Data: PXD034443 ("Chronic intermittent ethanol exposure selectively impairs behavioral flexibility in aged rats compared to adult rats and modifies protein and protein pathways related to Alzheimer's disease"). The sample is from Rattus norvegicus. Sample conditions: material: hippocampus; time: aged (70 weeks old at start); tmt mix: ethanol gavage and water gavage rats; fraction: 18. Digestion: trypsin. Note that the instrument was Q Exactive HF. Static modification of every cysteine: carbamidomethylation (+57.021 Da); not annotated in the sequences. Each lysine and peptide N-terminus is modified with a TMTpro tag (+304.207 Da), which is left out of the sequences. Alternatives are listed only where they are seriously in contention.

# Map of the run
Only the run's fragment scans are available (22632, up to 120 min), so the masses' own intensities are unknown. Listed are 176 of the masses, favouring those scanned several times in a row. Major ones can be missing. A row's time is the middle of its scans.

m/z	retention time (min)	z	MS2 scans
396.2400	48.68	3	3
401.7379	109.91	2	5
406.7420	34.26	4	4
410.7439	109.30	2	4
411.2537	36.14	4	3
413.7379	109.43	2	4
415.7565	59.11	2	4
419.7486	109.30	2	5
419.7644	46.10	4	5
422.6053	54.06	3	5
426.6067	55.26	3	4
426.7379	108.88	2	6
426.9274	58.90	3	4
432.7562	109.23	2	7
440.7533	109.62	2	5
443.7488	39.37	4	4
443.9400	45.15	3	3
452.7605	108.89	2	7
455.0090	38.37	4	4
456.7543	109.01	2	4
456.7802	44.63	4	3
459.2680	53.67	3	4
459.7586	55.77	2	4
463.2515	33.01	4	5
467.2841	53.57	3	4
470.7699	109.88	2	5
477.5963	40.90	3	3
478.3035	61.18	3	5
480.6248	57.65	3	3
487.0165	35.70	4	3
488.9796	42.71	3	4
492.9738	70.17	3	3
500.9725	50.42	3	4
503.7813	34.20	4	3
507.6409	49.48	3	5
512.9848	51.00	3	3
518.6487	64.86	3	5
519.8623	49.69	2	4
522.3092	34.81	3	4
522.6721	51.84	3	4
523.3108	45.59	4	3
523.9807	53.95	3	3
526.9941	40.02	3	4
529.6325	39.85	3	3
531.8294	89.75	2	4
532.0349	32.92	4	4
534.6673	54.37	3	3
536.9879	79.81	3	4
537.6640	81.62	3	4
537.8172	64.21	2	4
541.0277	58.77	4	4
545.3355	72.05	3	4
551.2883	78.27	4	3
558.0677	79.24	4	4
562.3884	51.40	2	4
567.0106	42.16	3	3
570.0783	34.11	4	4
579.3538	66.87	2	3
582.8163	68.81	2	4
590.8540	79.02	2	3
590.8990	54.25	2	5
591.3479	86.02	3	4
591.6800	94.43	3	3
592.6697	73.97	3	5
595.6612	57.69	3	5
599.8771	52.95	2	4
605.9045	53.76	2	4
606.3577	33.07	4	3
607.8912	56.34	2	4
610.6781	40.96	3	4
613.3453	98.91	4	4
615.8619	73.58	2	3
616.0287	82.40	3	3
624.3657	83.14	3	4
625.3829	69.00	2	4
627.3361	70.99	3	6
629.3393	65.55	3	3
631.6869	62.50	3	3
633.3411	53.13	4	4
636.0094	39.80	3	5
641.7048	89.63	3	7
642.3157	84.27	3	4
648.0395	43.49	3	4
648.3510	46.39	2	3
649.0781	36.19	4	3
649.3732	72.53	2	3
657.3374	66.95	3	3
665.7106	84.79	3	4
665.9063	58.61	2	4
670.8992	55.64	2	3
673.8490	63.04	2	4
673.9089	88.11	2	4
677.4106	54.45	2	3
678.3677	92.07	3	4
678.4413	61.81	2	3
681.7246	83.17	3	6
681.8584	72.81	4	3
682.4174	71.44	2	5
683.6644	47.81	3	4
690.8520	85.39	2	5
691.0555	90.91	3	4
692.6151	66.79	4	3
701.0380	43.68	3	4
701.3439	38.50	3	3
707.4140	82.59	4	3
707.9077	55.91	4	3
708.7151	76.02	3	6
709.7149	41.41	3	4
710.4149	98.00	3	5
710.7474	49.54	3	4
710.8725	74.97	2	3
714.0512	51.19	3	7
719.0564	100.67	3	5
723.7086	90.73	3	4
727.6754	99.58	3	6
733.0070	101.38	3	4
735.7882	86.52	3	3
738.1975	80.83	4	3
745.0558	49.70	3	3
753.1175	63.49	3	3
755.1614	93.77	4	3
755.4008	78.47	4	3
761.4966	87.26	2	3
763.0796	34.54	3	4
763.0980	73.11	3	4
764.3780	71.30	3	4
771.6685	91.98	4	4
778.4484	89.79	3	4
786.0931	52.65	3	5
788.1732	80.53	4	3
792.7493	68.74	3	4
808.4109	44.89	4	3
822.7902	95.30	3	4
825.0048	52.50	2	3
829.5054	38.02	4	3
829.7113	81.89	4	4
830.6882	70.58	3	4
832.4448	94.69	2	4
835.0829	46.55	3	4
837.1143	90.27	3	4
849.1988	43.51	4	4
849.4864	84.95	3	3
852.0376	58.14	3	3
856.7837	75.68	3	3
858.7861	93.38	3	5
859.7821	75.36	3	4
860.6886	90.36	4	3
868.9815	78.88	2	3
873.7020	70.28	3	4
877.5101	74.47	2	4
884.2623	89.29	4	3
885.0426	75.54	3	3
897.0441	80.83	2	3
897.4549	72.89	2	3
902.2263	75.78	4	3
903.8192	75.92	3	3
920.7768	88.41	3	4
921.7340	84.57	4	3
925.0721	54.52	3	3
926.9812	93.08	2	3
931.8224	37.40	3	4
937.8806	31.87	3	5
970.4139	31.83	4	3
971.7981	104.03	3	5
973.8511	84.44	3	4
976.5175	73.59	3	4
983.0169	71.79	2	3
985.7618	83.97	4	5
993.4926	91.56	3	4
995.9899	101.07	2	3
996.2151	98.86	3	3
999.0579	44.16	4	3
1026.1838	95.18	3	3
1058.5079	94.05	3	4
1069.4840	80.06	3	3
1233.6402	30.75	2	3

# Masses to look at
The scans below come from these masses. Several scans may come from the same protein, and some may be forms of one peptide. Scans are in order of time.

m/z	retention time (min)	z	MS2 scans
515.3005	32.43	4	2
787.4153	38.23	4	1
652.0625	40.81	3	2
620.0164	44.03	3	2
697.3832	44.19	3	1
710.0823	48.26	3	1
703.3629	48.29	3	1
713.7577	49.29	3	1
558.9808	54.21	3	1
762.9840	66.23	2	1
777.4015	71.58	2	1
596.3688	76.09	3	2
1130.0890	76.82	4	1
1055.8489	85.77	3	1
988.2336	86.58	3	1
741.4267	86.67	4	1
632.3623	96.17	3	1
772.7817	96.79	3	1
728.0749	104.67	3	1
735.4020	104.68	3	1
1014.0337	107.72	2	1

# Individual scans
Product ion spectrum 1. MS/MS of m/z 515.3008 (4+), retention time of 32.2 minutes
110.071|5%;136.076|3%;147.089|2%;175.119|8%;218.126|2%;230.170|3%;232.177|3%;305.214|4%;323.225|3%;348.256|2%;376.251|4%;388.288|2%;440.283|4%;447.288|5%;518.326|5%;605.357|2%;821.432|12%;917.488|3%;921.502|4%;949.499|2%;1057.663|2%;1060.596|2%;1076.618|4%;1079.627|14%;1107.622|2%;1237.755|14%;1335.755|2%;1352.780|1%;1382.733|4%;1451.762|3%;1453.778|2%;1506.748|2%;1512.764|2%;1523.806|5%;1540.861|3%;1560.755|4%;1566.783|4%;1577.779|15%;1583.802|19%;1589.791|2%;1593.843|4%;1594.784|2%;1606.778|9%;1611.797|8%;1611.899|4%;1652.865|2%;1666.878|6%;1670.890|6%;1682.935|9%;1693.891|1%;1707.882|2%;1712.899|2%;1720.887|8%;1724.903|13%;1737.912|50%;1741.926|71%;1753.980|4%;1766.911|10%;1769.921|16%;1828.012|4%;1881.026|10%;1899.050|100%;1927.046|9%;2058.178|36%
Peptide matches:
1. AAAGKAELELELGR plus a sodium ion in place of a proton (+21.982 Da), site not determined, doubtful, 25%
2. none of these, leaning, 75%
From: Plectin (Plec, P30427), if the peptide is right
Annotated peaks: 2058.178 p+ | 1682.935 y13+ | 175.119 y1+ | 518.326 b3+ | 447.288 b2+ | 1611.899 y12+ | 376.251 b1+ | 305.214 intact tag | 1540.861 y11+ | 348.256 a1+

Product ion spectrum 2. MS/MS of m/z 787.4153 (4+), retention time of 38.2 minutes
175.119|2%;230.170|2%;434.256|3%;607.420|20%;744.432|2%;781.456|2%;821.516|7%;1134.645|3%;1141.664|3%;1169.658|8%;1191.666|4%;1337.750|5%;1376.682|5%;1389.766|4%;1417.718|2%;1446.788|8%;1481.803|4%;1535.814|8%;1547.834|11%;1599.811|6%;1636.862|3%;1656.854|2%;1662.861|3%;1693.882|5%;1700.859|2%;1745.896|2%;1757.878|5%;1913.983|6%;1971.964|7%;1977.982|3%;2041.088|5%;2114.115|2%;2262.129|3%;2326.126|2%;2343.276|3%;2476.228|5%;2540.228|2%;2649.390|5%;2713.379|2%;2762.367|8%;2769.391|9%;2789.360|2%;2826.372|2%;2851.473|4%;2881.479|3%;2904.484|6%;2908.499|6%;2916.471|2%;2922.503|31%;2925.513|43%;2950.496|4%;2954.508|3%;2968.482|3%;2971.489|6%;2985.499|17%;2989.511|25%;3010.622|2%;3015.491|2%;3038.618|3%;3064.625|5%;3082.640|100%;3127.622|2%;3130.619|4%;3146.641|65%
Peptide matches:
1. EGPRPLSQPAM(ox)DTGPTGPTDVDKR, confident, 99%
From: RCG51505, isoform CRA_a (Palm3, A6IYB5)
Annotated peaks: 3146.641 p+ | 607.420 y2+ | 1547.834 y12+ | 1535.814 b12-CH4SO+ | 1169.658 b8+ | 1446.788 y11+ | 821.516 y4+ | 1913.983 y16-CH4SO+ | 1599.811 b12+ | 2476.228 b22-CH4SO+ | 1693.882 b14-CH4SO+ | 1337.750 b10+ | 1757.878 b14+ | 2649.390 y23-CH4SO+ | 1191.666 y8+ | 1389.766 y10+ | 1141.664 a8+ | 2954.508 b23-H2O+ | 1662.861 y13+ | 2262.129 b20-CH4SO+ | 1134.645 y7+ | 434.256 b1+ | 1977.982 y16+ | 1636.862 b13-CH4SO+ | 2713.379 y23+ | 175.119 y1+ | 2540.228 b22+ | 1745.896 y14-CH4SO+ | 1700.859 b13+ | 2326.126 b20+ | 744.432 b4+

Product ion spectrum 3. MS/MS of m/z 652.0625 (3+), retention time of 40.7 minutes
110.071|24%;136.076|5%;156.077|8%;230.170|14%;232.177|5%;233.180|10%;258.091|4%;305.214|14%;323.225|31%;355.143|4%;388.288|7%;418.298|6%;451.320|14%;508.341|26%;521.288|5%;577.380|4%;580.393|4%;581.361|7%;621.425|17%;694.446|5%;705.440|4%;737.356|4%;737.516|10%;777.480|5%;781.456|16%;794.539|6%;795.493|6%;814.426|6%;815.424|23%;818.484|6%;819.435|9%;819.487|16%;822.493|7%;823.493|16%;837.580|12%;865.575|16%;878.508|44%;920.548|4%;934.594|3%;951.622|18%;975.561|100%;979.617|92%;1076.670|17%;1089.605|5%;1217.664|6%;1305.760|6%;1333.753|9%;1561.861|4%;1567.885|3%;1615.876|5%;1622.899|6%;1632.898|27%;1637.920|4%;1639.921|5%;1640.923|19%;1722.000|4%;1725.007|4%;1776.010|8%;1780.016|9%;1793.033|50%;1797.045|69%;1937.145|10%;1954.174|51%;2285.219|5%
Peptide matches:
1. KGANPPCLGK, confident, 99%
From: Treacher Collins Franceschetti syndrome 1, homolog (Predicted), isoform CRA_a (Tcof1_predicted, A6IXE0)
Annotated peaks: 975.561 y6+ | 979.617 b4+ | 1954.174 p+ | 878.508 y5+ | 508.341 y2+ | 951.622 a4+ | 1076.670 b5+ | 621.425 y3+ | 781.456 y4+ | 865.575 b3+ | 451.320 y1+ | 305.214 intact tag | 837.580 a3+ | 737.516 b1+ | 1333.753 b7+ | 794.539 b2+ | 1217.664 y9+ | 1305.760 a7+ | 1089.605 y7+ | 258.091 int PC | 355.143 int PPC

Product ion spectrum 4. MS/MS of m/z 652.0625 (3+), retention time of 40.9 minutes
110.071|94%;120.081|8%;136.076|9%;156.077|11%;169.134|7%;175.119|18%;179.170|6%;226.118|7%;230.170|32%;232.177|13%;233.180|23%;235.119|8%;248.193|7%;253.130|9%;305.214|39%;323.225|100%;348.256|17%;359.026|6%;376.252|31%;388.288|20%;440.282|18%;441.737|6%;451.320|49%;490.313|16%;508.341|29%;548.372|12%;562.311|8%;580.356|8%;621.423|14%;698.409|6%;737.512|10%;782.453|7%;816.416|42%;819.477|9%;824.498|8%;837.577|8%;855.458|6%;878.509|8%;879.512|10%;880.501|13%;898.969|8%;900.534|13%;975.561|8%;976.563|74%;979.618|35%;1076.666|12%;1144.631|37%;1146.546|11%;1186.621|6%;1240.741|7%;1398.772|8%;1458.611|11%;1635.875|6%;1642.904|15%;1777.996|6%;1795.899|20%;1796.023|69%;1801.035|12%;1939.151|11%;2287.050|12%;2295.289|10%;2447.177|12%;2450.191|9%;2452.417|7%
The same precursor as scan 3 and at about the same time. Shared peaks include scan 3's b1+, b4+, b5+, y1+, y2+, y3+, y5+ and y6+.
Peptide matches:
1. KGANPPCLGK, confident, 99%
From: Treacher Collins Franceschetti syndrome 1, homolog (Predicted), isoform CRA_a (Tcof1_predicted, A6IXE0)
Annotated peaks: 451.320 y1+ | 305.214 intact tag | 979.618 b4+ | 508.341 y2+ | 490.313 b4++ | 621.423 y3+ | 1076.666 b5+ | 737.512 b1+ | 975.561 y6+ | 837.577 a3+ | 878.509 y5+

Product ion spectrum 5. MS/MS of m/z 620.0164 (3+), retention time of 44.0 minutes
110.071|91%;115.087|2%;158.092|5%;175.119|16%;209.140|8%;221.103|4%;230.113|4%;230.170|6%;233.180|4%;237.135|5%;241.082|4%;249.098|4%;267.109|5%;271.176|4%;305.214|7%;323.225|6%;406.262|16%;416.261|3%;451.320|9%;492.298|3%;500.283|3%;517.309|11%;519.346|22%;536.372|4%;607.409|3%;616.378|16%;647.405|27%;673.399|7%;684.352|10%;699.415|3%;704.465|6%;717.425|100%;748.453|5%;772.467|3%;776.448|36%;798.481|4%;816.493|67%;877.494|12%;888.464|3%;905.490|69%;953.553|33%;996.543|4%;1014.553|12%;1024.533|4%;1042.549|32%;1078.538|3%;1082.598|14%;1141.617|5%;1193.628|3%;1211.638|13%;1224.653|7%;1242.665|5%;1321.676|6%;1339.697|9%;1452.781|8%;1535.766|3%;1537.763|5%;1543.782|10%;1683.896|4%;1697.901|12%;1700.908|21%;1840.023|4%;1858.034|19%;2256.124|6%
Peptide matches:
1. TLQEEHVTVTQLR, confident, 99%
From: Plectin (Plec, P30427)
Annotated peaks: 717.425 y6+ | 110.071 immonium H | 905.490 b5+ | 816.493 y7+ | 776.448 b4+ | 953.553 y8+ | 1042.549 b6+ | 647.405 b3+ | 519.346 b2+ | 1858.034 p+ | 175.119 y1+ | 406.262 b1+ | 616.378 y5+ | 1082.598 y9+ | 1211.638 y10+ | 1014.553 a6+ | 877.494 a5+ | 517.309 y4+ | 1339.697 y11+ | 209.140 int HV-CO | 1452.781 y12+ | 1224.653 b8-H2O+ | 305.214 intact tag | 1321.676 y11-H2O+ | 1141.617 b7+ | 748.453 a4+ | 237.135 int HV | 267.109 int EH | 1242.665 b8+ | 158.092 y1-NH3+ | 230.113 int TQ | 798.481 y7-H2O+ | 249.098 int EH-H2O | 271.176 y2-NH3+ | 1024.533 b6-H2O+ | 888.464 b5-NH3+ | 1193.628 y10-H2O+ | 416.261 y3+ | 699.415 y6-H2O+ | 500.283 y4-NH3+

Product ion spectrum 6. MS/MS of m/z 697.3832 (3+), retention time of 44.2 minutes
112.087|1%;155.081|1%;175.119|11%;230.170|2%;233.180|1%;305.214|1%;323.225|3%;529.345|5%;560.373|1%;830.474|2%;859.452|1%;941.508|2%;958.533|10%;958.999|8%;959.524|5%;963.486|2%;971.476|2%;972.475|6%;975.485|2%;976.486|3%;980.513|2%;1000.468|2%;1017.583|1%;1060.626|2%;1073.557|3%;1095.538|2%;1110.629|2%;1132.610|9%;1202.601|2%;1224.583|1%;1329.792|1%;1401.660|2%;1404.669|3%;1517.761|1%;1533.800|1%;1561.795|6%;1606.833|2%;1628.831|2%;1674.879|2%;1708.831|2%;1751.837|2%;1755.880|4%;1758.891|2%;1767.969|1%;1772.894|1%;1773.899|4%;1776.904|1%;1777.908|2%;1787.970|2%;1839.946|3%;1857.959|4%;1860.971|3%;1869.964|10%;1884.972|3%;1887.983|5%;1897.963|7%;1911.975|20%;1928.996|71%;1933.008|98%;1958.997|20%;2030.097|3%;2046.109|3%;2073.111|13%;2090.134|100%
Peptide matches:
1. KEEDQATEILQR with a sodium ion in place of a proton (+21.982 Da) (unlocalised), tentative, 40%
2. none of these, tentative, 60%
From: Solute carrier family 2, facilitated glucose transporter member 3 (Slc2a3, Q07647), if the peptide is right
Annotated peaks: 2090.134 p+ | 175.119 y1+ | 958.533 y8+ | 1132.610 b4+ | 1561.795 b8+ | 529.345 y4+ | 1073.557 y9+ | 941.508 y8-NH3+ | 1674.879 b9+ | 1787.970 b10+ | 1202.601 y10+ | 830.474 y7+ | 305.214 intact tag | 1533.800 a8+ | 1017.583 b3+ | 112.087 immonium R-NH3

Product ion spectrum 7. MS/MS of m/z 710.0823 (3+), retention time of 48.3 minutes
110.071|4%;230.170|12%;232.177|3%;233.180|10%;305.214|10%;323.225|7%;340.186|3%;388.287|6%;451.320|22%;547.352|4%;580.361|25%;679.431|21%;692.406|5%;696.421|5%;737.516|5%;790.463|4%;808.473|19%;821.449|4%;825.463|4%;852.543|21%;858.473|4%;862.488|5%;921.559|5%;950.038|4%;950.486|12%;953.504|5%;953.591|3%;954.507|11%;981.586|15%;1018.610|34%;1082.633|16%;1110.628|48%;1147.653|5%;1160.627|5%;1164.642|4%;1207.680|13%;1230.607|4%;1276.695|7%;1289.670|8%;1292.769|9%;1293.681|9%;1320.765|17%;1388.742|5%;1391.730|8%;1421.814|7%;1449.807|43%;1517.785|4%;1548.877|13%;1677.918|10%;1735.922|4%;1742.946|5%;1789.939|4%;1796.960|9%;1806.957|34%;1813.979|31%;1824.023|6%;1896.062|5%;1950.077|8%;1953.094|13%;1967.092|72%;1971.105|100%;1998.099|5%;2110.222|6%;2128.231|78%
Peptide matches:
1. KDEEPLEVEK, confident, 99%
From: RCG51505, isoform CRA_a (Palm3, A6IYB5)
Annotated peaks: 2128.231 p+ | 1110.628 b4+ | 1449.807 b7+ | 1018.610 y6+ | 580.361 y2+ | 451.320 y1+ | 852.543 b2+ | 679.431 y3+ | 808.473 y4+ | 1320.765 b6+ | 1082.633 a4+ | 981.586 b3+ | 1548.877 b8+ | 1207.680 b5+ | 1677.918 b9+ | 305.214 intact tag | 1292.769 a6+ | 1391.730 y9+ | 1276.695 y8+ | 1421.814 a7+ | 737.516 b1+ | 921.559 y5+ | 1147.653 y7+ | 790.463 y4-H2O+ | 340.186 int EPL | 953.591 a3+

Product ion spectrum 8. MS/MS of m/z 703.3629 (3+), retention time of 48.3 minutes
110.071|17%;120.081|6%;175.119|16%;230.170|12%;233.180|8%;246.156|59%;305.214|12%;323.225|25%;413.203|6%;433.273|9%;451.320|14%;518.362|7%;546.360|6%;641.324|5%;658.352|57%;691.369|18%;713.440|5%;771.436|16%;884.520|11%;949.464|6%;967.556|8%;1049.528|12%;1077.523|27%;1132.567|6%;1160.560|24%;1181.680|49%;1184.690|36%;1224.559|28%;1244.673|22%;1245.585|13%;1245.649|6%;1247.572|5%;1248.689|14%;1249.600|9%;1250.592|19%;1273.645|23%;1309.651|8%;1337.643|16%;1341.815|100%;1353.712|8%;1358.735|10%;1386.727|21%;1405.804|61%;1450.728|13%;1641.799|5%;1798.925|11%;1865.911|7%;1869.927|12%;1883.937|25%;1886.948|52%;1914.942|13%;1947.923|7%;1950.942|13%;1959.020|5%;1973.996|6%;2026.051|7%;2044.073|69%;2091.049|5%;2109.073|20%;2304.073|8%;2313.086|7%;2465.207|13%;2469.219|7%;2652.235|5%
Peptide matches:
1. RDDNSGQM(ox)LLPLSDAR, confident, 99%
From: Plectin (Plec, P30427)
Annotated peaks: 246.156 y2+ | 658.352 y6+ | 1224.559 b8+ | 1077.523 b7+ | 1160.560 b8-CH4SO+ | 1273.645 b9-CH4SO+ | 1386.727 b10-CH4SO+ | 691.369 b3+ | 1337.643 b9+ | 175.119 y1+ | 771.436 y7+ | 1450.728 b10+ | 1049.528 a7+ | 305.214 intact tag | 1798.925 b14-CH4SO+ | 884.520 y8+ | 967.556 y9-CH4SO+ | 1353.712 y13-CH4SO+ | 1309.651 a9+ | 413.203 int PLSD | 949.464 b6+ | 641.324 y6-NH3+

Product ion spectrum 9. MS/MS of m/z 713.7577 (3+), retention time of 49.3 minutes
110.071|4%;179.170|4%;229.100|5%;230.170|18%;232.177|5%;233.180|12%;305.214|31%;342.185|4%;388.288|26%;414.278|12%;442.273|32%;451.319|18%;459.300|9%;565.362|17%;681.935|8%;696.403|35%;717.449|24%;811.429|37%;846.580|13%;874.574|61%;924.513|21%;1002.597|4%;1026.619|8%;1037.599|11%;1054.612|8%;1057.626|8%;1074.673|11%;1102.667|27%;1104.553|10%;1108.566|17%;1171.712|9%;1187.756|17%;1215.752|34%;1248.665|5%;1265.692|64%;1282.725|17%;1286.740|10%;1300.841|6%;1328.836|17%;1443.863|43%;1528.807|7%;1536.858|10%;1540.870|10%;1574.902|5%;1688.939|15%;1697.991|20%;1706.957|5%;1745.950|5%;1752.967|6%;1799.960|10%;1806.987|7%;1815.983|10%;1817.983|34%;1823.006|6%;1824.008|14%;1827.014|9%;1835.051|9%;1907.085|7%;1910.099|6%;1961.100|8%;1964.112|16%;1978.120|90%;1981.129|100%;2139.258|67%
Peptide matches:
1. HKPMLIDMNK, confident, 99%
From: Plectin (Plec, P30427)
Annotated peaks: 2139.258 p+ | 1265.692 y8+ | 874.574 b2+ | 1443.863 b7+ | 811.429 y4+ | 696.403 y3+ | 1215.752 b5+ | 442.273 b1+ | 305.214 intact tag | 1102.667 b4+ | 924.513 y5+ | 1697.991 y9+ | 451.319 y1+ | 565.362 y2+ | 1187.756 a5+ | 1328.836 b6+ | 1688.939 b9+ | 846.580 a2+ | 414.278 a1+ | 1037.599 y6+ | 1074.673 a4+ | 1300.841 a6+ | 1574.902 b8+ | 1248.665 y8-NH3+ | 229.100 int PM | 342.185 int PML | 110.071 immonium H

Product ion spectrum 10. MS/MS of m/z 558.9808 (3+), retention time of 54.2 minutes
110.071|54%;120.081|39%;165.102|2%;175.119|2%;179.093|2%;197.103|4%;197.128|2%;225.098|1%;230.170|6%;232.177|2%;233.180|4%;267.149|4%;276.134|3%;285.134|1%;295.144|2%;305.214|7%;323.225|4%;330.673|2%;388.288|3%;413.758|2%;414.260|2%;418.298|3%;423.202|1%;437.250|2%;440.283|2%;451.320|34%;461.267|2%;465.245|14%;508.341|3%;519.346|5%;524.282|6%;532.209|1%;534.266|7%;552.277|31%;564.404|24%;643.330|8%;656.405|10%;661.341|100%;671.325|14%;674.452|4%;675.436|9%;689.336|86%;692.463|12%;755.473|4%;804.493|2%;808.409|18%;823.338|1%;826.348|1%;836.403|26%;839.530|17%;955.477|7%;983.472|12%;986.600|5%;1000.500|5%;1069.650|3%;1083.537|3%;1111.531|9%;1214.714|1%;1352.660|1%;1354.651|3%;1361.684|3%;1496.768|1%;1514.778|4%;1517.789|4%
Peptide matches:
1. CSHFFQLK, confident, 99%
From: C-Jun-amino-terminal kinase-interacting protein 1 (Mapk8ip1, Q9R237)
Annotated peaks: 661.341 a3+ | 689.336 b3+ | 110.071 immonium H | 120.081 immonium F | 451.320 y1+ | 552.277 b2+ | 836.403 b4+ | 564.404 y2+ | 808.409 a4+ | 839.530 y4+ | 465.245 b1+ | 671.325 b3-H2O+ | 692.463 y3+ | 983.472 b5+ | 675.436 y3-NH3+ | 1111.531 b6+ | 955.477 a5+ | 305.214 intact tag | 534.266 b2-H2O+ | 524.282 a2+ | 986.600 y5+ | 267.149 int FF-CO | 197.103 int SH-CO | 674.452 y3-H2O+ | 276.134 int FQ | 1083.537 a6+ | 437.250 a1+ | 295.144 int FF | 225.098 int SH | 285.134 int HF | 423.202 int FFQ

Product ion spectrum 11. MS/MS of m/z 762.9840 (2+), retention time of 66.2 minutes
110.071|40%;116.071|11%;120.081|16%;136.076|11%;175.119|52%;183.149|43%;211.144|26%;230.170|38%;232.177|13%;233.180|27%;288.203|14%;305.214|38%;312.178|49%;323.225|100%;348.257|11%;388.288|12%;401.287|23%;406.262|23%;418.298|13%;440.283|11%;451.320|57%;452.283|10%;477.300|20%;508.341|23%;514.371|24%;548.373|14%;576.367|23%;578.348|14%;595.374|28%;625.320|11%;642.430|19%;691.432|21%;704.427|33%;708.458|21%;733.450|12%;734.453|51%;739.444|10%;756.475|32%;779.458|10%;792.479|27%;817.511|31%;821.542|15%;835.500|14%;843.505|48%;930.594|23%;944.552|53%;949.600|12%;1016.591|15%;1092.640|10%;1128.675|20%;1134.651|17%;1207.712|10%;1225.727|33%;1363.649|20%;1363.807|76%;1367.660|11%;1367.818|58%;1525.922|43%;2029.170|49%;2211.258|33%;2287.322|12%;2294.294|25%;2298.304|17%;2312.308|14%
Peptide matches:
1. TAVQLLSGK, confident, 99%
From: Treacher Collins Franceschetti syndrome 1, homolog (Predicted), isoform CRA_a (Tcof1_predicted, A6IXE0)
Annotated peaks: 451.320 y1+ | 305.214 intact tag | 704.427 b4+ | 817.511 b5+ | 595.374 y3+ | 508.341 y2+ | 930.594 b6+ | 576.367 b3+ | 406.262 b1+ | 691.432 y4-NH3+ | 708.458 y4+ | 477.300 b2+ | 821.542 y5+ | 578.348 y3-NH3+ | 548.373 a3+ | 949.600 y6+

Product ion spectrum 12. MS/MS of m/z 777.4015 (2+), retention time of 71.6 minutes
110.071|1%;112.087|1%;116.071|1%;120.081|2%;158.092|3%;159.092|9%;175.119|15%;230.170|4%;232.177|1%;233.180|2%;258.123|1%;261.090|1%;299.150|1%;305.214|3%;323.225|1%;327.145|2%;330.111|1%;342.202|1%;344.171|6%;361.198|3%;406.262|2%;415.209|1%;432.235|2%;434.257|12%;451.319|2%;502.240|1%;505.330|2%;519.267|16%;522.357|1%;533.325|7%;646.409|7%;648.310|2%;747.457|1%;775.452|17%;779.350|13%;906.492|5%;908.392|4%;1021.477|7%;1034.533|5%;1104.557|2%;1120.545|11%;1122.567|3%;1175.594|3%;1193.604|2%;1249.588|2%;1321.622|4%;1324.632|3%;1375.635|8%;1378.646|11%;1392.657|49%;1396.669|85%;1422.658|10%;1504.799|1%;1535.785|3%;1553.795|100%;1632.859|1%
Peptide matches:
1. EVLEMESAWR, confident, 99%
From: Plectin (Plec, P30427)
Annotated peaks: 1553.795 p+ | 775.452 b4+ | 519.267 y4+ | 175.119 y1+ | 779.350 y6+ | 434.257 b1+ | 1120.545 y9+ | 159.092 immonium W | 646.409 b3+ | 533.325 b2+ | 1021.477 y8+ | 344.171 y2-NH3+ | 906.492 b5+ | 908.392 y7+ | 1122.567 b7+ | 1175.594 b8-H2O+ | 158.092 y1-NH3+ | 305.214 intact tag | 361.198 y2+ | 406.262 a1+ | 1193.604 b8+ | 432.235 y3+ | 1104.557 b7-H2O+ | 648.310 y5+ | 505.330 a2+ | 502.240 y4-NH3+ | 415.209 y3-NH3+ | 112.087 immonium R-NH3 | 747.457 a4+ | 342.202 int VLE

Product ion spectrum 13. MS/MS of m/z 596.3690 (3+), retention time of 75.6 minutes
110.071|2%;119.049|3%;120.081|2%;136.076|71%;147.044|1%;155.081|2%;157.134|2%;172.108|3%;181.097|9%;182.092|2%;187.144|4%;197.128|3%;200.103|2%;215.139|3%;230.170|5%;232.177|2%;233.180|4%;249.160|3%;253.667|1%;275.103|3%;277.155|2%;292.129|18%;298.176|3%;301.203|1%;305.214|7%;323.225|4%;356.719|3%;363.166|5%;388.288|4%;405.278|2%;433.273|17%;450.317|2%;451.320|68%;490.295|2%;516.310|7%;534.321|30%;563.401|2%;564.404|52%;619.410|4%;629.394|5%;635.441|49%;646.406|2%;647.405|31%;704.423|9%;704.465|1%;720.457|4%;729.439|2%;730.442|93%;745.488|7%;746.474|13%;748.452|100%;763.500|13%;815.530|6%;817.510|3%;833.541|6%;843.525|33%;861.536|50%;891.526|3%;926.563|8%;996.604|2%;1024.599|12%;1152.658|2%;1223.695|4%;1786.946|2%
Peptide matches:
1. QTLTIYQALK, confident, 99%
From: Plectin (Plec, P30427)
Annotated peaks: 748.452 b4+ | 730.442 b4-H2O+ | 136.076 immonium Y | 451.320 y1+ | 564.404 y2+ | 861.536 b5+ | 635.441 y3+ | 843.525 b5-H2O+ | 647.405 b3+ | 534.321 b2+ | 292.129 int YQ | 433.273 b1+ | 763.500 y4+ | 746.474 y4-NH3+ | 1024.599 b6+ | 926.563 y5+ | 745.488 y4-H2O+ | 305.214 intact tag | 516.310 b2-H2O+ | 833.541 a5+ | 629.394 b3-H2O+ | 363.166 int YQA | 720.457 a4+ | 187.144 int TL-CO | 1223.695 b8+ | 619.410 a3+ | 249.160 int IY-CO | 215.139 int TL | 172.108 int QA-CO | 197.128 int TL-H2O | 200.103 int QA | 405.278 a1+ | 996.604 a6+ | 277.155 int IY | 1152.658 b7+

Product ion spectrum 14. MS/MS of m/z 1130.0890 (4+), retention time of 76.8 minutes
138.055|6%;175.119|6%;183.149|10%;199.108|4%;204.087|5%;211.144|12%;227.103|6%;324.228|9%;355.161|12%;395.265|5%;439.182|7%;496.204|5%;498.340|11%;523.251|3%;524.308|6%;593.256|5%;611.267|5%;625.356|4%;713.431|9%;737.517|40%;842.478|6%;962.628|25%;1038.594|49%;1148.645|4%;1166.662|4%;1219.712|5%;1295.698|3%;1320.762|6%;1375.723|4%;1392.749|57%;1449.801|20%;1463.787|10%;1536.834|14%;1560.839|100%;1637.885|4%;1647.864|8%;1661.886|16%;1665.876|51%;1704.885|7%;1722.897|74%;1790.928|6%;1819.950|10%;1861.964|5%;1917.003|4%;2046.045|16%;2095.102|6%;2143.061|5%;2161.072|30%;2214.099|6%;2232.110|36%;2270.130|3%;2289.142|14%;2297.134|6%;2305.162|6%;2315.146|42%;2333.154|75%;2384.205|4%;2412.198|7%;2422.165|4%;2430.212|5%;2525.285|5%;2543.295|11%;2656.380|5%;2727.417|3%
Peptide matches:
1. KPQPCTESEGPPEDATPLLAETPAPEQPVESQPLLR, confident, 99%
From: RCG51505, isoform CRA_a (Palm3, A6IYB5)
Annotated peaks: 1560.839 y14+ | 2333.154 b16+ | 1722.897 b10+ | 1392.749 y12+ | 1665.876 b9+ | 1038.594 y9+ | 2315.146 b16-H2O+ | 737.517 b1+ | 2232.110 b15+ | 2161.072 b14+ | 962.628 b3+ | 1449.801 b7+ | 1661.886 y15+ | 2046.045 b13+ | 1536.834 b8+ | 355.161 int PEQ | 211.144 int PL | 498.340 y4+ | 2543.295 b18+ | 1819.950 b11+ | 183.149 int PL-CO | 1463.787 y13+ | 324.228 int PLL | 713.431 y6+ | 1647.864 b9-H2O+ | 439.182 int PPED | 2412.198 b17-H2O+ | 1704.885 b10-H2O+ | 2305.162 a16+ | 842.478 y7+ | 227.103 int PE | 1790.928 y16+ | 2214.099 b15-H2O+ | 1320.762 b6+ | 175.119 y1+ | 524.308 int PLLAE | 2656.380 b19+ | 2143.061 b14-H2O+ | 2525.285 b18-H2O+ | 611.267 int PPEDAT | 395.265 int PLLA | 1219.712 b5+ | 2430.212 b17+ | 1861.964 y17+ | 1148.645 y10-H2O+ | 625.356 int PLLAET | 1375.723 y12-NH3+ | 1166.662 y10+ | 1637.885 a9+ | 1917.003 b12+ | 199.108 int TP | 1295.698 y11+ | 523.251 int PAPEQ | 2727.417 b20+

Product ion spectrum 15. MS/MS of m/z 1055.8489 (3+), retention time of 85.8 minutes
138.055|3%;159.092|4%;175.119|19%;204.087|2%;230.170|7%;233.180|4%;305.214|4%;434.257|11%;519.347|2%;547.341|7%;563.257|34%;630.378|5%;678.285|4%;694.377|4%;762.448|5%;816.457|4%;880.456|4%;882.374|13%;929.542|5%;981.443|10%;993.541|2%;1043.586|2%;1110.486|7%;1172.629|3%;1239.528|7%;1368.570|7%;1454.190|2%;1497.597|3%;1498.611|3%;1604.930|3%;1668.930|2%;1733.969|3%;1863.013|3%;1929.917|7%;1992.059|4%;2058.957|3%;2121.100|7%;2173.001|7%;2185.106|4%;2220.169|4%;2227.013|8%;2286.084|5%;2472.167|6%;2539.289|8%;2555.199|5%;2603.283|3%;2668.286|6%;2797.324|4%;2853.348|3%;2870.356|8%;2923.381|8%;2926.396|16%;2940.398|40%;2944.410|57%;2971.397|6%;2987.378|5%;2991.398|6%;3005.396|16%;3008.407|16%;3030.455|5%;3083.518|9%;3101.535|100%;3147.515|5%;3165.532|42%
Peptide matches:
1. ELM(ox)WLNEKEEEEVGFDWSDR, confident, 99%
From: Plectin (Plec, P30427)
Annotated peaks: 3165.532 p+ | 563.257 y4+ | 175.119 y1+ | 882.374 y7+ | 434.257 b1+ | 981.443 y8+ | 2539.289 b16-CH4SO+ | 547.341 b2+ | 1368.570 y11+ | 1929.917 y13+ | 2121.100 b12-CH4SO+ | 1239.528 y10+ | 2173.001 y15+ | 1110.486 y9+ | 2472.167 y17+ | 2991.398 b19+ | 2668.286 y19-CH4SO+ | 630.378 b3-CH4SO+ | 2555.199 y18-CH4SO+ | 2286.084 y16+ | 929.542 b5-CH4SO+ | 694.377 b3+ | 305.214 intact tag | 816.457 b4-CH4SO+ | 678.285 y5+ | 159.092 immonium W | 1992.059 b11-CH4SO+ | 2220.169 b13-CH4SO+ | 2185.106 b12+ | 880.456 b4+ | 2603.283 b16+ | 2058.957 y14+ | 1733.969 b9-CH4SO+ | 1863.013 b10-CH4SO+ | 1604.930 b8-CH4SO+ | 1172.629 b7-CH4SO+ | 993.541 b5+ | 519.347 a2+ | 1043.586 b6-CH4SO+ | 1668.930 b8+

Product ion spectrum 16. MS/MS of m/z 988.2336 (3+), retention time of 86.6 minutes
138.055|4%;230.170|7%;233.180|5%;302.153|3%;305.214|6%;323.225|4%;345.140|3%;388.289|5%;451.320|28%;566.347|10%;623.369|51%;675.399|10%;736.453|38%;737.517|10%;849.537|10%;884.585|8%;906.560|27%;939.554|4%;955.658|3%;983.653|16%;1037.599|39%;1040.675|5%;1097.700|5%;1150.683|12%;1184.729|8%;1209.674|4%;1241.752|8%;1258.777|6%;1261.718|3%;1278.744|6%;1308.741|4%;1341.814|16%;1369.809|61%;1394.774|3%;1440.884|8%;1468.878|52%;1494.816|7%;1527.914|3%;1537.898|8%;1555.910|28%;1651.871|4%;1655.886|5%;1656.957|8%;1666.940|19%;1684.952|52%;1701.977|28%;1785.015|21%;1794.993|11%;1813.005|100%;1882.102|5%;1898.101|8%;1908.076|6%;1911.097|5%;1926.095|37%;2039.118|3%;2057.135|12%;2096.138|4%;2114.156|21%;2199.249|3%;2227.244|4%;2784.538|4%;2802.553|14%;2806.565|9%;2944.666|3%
Peptide matches:
1. KFVGGSGQVSEQIMGLLGDK, confident, 99%
From: Amine oxidase [flavin-containing] A (Maoa, P21396)
Annotated peaks: 1813.005 b12+ | 1369.809 b8+ | 1684.952 b11+ | 1468.878 b9+ | 623.369 y3+ | 1037.599 y7+ | 736.453 y4+ | 1926.095 b13+ | 451.320 y1+ | 1555.910 b10+ | 906.560 y6+ | 2114.156 b15+ | 1785.015 a12+ | 1666.940 b11-H2O+ | 1341.814 a8+ | 983.653 b3+ | 2057.135 b14+ | 1150.683 y8+ | 1794.993 b12-H2O+ | 737.517 b1+ | 849.537 y5+ | 566.347 y2+ | 884.585 b2+ | 1440.884 a9+ | 1898.101 a13+ | 1656.957 a11+ | 1241.752 b7+ | 1537.898 b10-H2O+ | 1184.729 b6+ | 1494.816 y11+ | 305.214 intact tag | 1908.076 b13-H2O+ | 1278.744 y9+ | 1040.675 b4+ | 1097.700 b5+ | 2096.138 b15-H2O+ | 2227.244 b16+ | 302.153 int IMG | 1527.914 a10+ | 955.658 a3+ | 2199.249 a16+ | 1261.718 y9-NH3+ | 2039.118 b14-H2O+ | 345.140 int SEQ

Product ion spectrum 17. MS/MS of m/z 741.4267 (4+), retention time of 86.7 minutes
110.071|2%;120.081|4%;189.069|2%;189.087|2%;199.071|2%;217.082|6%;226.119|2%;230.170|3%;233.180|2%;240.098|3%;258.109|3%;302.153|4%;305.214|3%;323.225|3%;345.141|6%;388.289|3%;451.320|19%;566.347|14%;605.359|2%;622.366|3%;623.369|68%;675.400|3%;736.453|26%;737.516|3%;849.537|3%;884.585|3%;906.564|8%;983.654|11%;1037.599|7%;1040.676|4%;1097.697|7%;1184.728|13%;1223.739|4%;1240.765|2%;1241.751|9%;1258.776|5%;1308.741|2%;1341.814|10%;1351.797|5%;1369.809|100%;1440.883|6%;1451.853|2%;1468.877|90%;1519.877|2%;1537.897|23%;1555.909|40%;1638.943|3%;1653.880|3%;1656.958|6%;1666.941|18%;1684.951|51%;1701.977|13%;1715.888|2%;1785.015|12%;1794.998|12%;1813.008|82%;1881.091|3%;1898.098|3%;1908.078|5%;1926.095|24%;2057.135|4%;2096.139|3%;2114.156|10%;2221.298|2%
The same neutral mass as scan 16, at another charge and at about the same time. Recurring here: that scan's b15+, y1+, y2+, y3+, y4+, y5+, y6+ and y7+.
Peptide matches:
1. KFVGGSGQVSEQIMGLLGDK, confident, 99%
From: Amine oxidase [flavin-containing] A (Maoa, P21396)
Annotated peaks: 1369.809 b8+ | 1468.877 b9+ | 1813.008 b12+ | 623.369 y3+ | 1684.951 b11+ | 1555.909 b10+ | 736.453 y4+ | 1926.095 b13+ | 1537.897 b10-H2O+ | 451.320 y1+ | 1666.941 b11-H2O+ | 566.347 y2+ | 1184.728 b6+ | 1785.015 a12+ | 1794.998 b12-H2O+ | 983.654 b3+ | 2114.156 b15+ | 1341.814 a8+ | 1241.751 b7+ | 906.564 y6+ | 1037.599 y7+ | 1097.697 b5+ | 1656.958 a11+ | 217.082 int SE | 1440.883 a9+ | 345.141 int SEQ | 1351.797 b8-H2O+ | 1908.078 b13-H2O+ | 1040.676 b4+ | 302.153 int IMG | 120.081 immonium F | 1223.739 b7-H2O+ | 2057.135 b14+ | 737.516 b1+ | 305.214 intact tag | 849.537 y5+ | 884.585 b2+ | 240.098 int EQ-H2O | 258.109 int EQ | 2096.139 b15-H2O+ | 1898.098 a13+ | 199.071 int SE-H2O | 1451.853 b9-NH3+ | 189.069 int MG | 189.087 int SE-CO | 605.359 y3-H2O+

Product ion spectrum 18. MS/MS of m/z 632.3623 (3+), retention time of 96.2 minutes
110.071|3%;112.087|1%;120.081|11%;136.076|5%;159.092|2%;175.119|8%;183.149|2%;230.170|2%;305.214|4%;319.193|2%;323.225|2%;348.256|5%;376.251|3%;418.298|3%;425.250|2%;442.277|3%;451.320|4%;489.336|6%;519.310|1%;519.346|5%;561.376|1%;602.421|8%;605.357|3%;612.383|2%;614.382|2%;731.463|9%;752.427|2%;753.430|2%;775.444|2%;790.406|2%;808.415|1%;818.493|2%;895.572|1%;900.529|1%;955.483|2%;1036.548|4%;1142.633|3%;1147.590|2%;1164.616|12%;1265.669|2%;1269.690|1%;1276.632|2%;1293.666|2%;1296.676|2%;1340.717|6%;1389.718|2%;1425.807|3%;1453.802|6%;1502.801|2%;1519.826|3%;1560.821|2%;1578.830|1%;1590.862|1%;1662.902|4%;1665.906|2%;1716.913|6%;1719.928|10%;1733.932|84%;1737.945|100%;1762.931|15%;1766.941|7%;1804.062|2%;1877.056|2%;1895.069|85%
Peptide matches:
1. ALLESCGLLGLPLGR with a sodium ion in place of a proton (+21.982 Da); the site is not settled, tentative, 40%
2. none of these, tentative, 60%
From: IQ motif and SEC7 domain-containing protein 3 (Iqsec3, Q76M68), if the peptide is right
Annotated peaks: 1895.069 p+ | 175.119 y1+ | 602.421 b3+ | 1453.802 b11+ | 489.336 b2+ | 1340.717 b10+ | 348.256 a1+ | 305.214 intact tag | 1425.807 a11+ | 1142.633 y11+ | 1519.826 y14+ | 376.251 b1+ | 442.277 y4+ | 1293.666 y12+ | 1276.632 y12-NH3+ | 1389.718 y13-NH3+ | 425.250 y4-NH3+ | 612.383 y6+ | 1502.801 y14-NH3+ | 112.087 immonium R-NH3 | 895.572 y9+

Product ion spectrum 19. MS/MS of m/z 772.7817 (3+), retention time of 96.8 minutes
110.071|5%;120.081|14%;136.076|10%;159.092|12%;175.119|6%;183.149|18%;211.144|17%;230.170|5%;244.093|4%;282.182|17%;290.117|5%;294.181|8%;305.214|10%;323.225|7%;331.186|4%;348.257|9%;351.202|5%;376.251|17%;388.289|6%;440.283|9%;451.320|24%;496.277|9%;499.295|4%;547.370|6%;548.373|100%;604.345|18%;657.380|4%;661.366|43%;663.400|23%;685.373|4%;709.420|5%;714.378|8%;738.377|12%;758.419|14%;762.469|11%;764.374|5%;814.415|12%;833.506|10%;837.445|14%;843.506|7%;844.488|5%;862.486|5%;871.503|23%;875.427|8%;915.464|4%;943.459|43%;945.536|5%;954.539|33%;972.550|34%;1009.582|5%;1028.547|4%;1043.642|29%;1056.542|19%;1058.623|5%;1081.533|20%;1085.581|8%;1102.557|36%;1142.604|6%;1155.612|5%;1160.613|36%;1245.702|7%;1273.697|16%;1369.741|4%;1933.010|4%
Peptide matches:
1. APMGPLTMGLPLAVDPK, confident, 99%
From: Nuclear receptor co-repressor 2 (Ncor2, A0A0G2JU91)
Annotated peaks: 548.373 y2+ | 661.366 b4+ | 1160.613 b9+ | 972.550 b7+ | 954.539 b7-H2O+ | 1043.642 y7+ | 451.320 y1+ | 871.503 b6+ | 663.400 y3+ | 183.149 int PL-CO | 604.345 b3+ | 282.182 int PLA | 376.251 b1+ | 211.144 int PL | 1273.697 b10+ | 758.419 b5+ | 762.469 y4+ | 833.506 y5+ | 305.214 intact tag | 348.257 a1+ | 496.277 int PLAVD | 1085.581 b8-H2O+ | 1245.702 a10+ | 843.506 a6+ | 1142.604 b9-H2O+ | 290.117 int TMG

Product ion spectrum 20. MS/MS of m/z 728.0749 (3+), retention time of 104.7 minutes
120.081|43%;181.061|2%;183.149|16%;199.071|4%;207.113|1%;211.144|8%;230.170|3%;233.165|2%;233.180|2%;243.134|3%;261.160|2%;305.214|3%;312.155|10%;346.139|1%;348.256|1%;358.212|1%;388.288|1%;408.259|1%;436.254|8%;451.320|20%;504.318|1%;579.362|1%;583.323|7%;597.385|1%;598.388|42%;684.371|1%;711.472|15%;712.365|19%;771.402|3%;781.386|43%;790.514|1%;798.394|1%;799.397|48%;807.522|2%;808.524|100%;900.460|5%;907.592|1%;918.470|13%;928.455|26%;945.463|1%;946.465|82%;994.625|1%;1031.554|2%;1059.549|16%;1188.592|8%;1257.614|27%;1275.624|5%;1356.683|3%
Peptide matches:
1. MFESFIESVPLFK, confident, 99%
From: cAMP-dependent protein kinase type II-alpha regulatory subunit (Prkar2a, P12368)
Annotated peaks: 808.524 y4+ | 946.465 b5+ | 799.397 b4+ | 781.386 b4-H2O+ | 120.081 immonium F | 598.388 y2+ | 1257.614 b8-H2O+ | 928.455 b5-H2O+ | 451.320 y1+ | 712.365 b3+ | 1059.549 b6+ | 183.149 int PL-CO | 711.472 y3+ | 918.470 a5+ | 1188.592 b7+ | 436.254 b1+ | 211.144 int PL | 583.323 b2+ | 1275.624 b8+ | 1356.683 b9-H2O+ | 305.214 intact tag | 771.402 a4+ | 243.134 int IE | 233.165 int FI-CO | 1031.554 a6+ | 261.160 int FI | 790.514 y4-H2O+ | 684.371 a3+ | 358.212 int PLF | 994.625 y6+ | 408.259 a1+ | 907.592 y5+

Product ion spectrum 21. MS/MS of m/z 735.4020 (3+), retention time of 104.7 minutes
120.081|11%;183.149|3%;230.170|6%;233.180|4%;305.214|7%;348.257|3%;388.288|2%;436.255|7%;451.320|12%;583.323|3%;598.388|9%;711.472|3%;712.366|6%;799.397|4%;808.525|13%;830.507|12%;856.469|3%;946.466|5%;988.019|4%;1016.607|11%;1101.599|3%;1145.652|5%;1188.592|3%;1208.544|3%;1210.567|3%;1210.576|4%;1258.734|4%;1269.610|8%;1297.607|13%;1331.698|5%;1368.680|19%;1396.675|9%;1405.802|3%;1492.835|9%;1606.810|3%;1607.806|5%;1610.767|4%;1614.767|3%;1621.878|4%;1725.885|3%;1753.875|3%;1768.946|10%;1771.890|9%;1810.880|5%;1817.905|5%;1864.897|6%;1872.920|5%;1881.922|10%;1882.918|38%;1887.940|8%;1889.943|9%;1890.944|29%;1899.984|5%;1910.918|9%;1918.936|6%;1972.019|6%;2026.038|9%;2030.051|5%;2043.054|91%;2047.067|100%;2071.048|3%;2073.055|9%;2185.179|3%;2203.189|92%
Relative to scan 20, this peptide measures about 21.98 Da heavier. The peaks in common include scan 20's b2+, b3+, b4+, b5+, y1+, y2+, y3+ and y4+. Shifted by that mass: that scan's b7+ to 1210.576, b8+ to 1297.607.
Peptide matches:
1. MFESFIESVPLFK with a sodium ion in place of a proton (+21.982 Da); the site is not settled, fairly confident, 90%
From: cAMP-dependent protein kinase type II-alpha regulatory subunit (Prkar2a, P12368)
Annotated peaks: 1368.680 a9+ | 808.525 y4+ | 1297.607 b8+ | 451.320 y1+ | 120.081 immonium F | 1768.946 y12+ | 598.388 y2+ | 1492.835 y10+ | 1396.675 b9+ | 1269.610 a8+ | 305.214 intact tag | 436.255 b1+ | 712.366 b3+ | 946.466 b5+ | 1145.652 y7+ | 1607.806 b11+ M+1 | 799.397 b4+ | 1621.878 y11+ | 1210.576 b7+ | 1258.734 y8+ | 711.472 y3+ | 1753.875 b12+ | 1405.802 y9+ | 1606.810 b11+ | 583.323 b2+ | 1725.885 a12+

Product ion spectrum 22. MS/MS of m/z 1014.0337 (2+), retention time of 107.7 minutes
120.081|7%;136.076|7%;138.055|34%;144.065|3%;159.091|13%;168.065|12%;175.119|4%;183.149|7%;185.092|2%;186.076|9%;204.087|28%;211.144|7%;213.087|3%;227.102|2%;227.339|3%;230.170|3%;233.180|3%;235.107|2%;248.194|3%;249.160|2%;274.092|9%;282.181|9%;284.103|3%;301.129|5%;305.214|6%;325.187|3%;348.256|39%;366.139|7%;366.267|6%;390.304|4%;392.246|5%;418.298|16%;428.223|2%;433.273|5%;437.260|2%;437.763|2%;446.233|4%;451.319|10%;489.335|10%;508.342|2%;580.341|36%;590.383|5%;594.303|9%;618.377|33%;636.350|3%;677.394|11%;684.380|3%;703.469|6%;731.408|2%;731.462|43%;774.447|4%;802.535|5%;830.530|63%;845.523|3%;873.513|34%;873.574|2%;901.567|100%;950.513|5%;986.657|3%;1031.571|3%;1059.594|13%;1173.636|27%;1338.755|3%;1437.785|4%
Peptide matches:
1. GAFPPVWNPLAYLDY, confident, 99%
From: Amine oxidase [flavin-containing] A (Maoa, P21396)
Annotated peaks: 580.341 b3+ | 873.513 b6+ | 1173.636 b8+ | 159.091 immonium W | 1059.594 b7+ | 677.394 b4+ | 282.181 int PLA | 594.303 int PPVWN | 120.081 immonium F | 136.076 immonium Y | 305.214 intact tag | 433.273 b2+ | 774.447 b5+ | 1437.785 b11-NH3+ | 325.187 int NPL | 845.523 a6+

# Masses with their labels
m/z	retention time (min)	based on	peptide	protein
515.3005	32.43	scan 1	AAAGKAELELELGR with a sodium ion in place of a proton (+21.982 Da); the site is not settled (only a guess)	Plec, if the peptide is right
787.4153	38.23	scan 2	EGPRPLSQPAM(ox)DTGPTGPTDVDKR	Palm3
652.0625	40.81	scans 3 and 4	KGANPPCLGK	Treacher Collins Franceschetti syndrome 1, homolog (Predicted), isoform CRA_a (A6IXE0)
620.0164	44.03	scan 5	TLQEEHVTVTQLR	Plec
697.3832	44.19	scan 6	KEEDQATEILQR and a sodium ion in place of a proton (+21.982 Da), position not fixed by the fragments (only a guess)	Slc2a3, if the peptide is right
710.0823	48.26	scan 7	KDEEPLEVEK	Palm3
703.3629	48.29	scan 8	RDDNSGQM(ox)LLPLSDAR	Plec
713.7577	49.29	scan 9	HKPMLIDMNK	Plec
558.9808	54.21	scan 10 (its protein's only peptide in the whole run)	CSHFFQLK	Mapk8ip1 (rests on one peptide)
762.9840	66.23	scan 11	TAVQLLSGK	Treacher Collins Franceschetti syndrome 1, homolog (Predicted), isoform CRA_a (A6IXE0)
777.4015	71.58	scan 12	EVLEMESAWR	Plec
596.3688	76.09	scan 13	QTLTIYQALK	Plec
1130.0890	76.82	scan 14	KPQPCTESEGPPEDATPLLAETPAPEQPVESQPLLR	Palm3
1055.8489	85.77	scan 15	ELM(ox)WLNEKEEEEVGFDWSDR	Plec
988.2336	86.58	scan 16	KFVGGSGQVSEQIMGLLGDK	Maoa
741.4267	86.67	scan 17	KFVGGSGQVSEQIMGLLGDK	Maoa
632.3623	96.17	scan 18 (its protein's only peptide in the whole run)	ALLESCGLLGLPLGR + a sodium ion in place of a proton (+21.982 Da) (site open) (only a guess)	Iqsec3, if the peptide is right (rests on one peptide)
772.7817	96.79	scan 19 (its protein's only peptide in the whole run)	APMGPLTMGLPLAVDPK	Ncor2 (rests on one peptide)
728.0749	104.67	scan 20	MFESFIESVPLFK	Prkar2a
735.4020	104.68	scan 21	MFESFIESVPLFK + a sodium ion in place of a proton (+21.982 Da) (site open)	Prkar2a
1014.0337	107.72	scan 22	GAFPPVWNPLAYLDY	Maoa

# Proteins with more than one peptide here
- Scans 2, 7 and 14: 3 peptides of RCG51505, isoform CRA_a (Palm3, A6IYB5). These scans cover residues 133-156, 472-481 and 654-689 of its 733 residues.
- Scans 3, 4 and 11: 2 peptides of Treacher Collins Franceschetti syndrome 1, homolog (Predicted), isoform CRA_a (Tcof1_predicted, A6IXE0). These scans cover residues 144-152 and 444-453 of its 1395 residues.
- Scans 5, 8, 9, 12, 13 and 15: 6 peptides of Plectin (Plec, P30427). These scans cover residues 343-352, 768-787, 1735-1747, 3815-3824, 3842-3851 and 4006-4021 of its 4687 residues. Scan 1 may belong here too.
- Scans 16, 17 and 22: 2 peptides of Amine oxidase [flavin-containing] A (Maoa, P21396). These scans cover residues 110-124 and 218-237 of its 526 residues.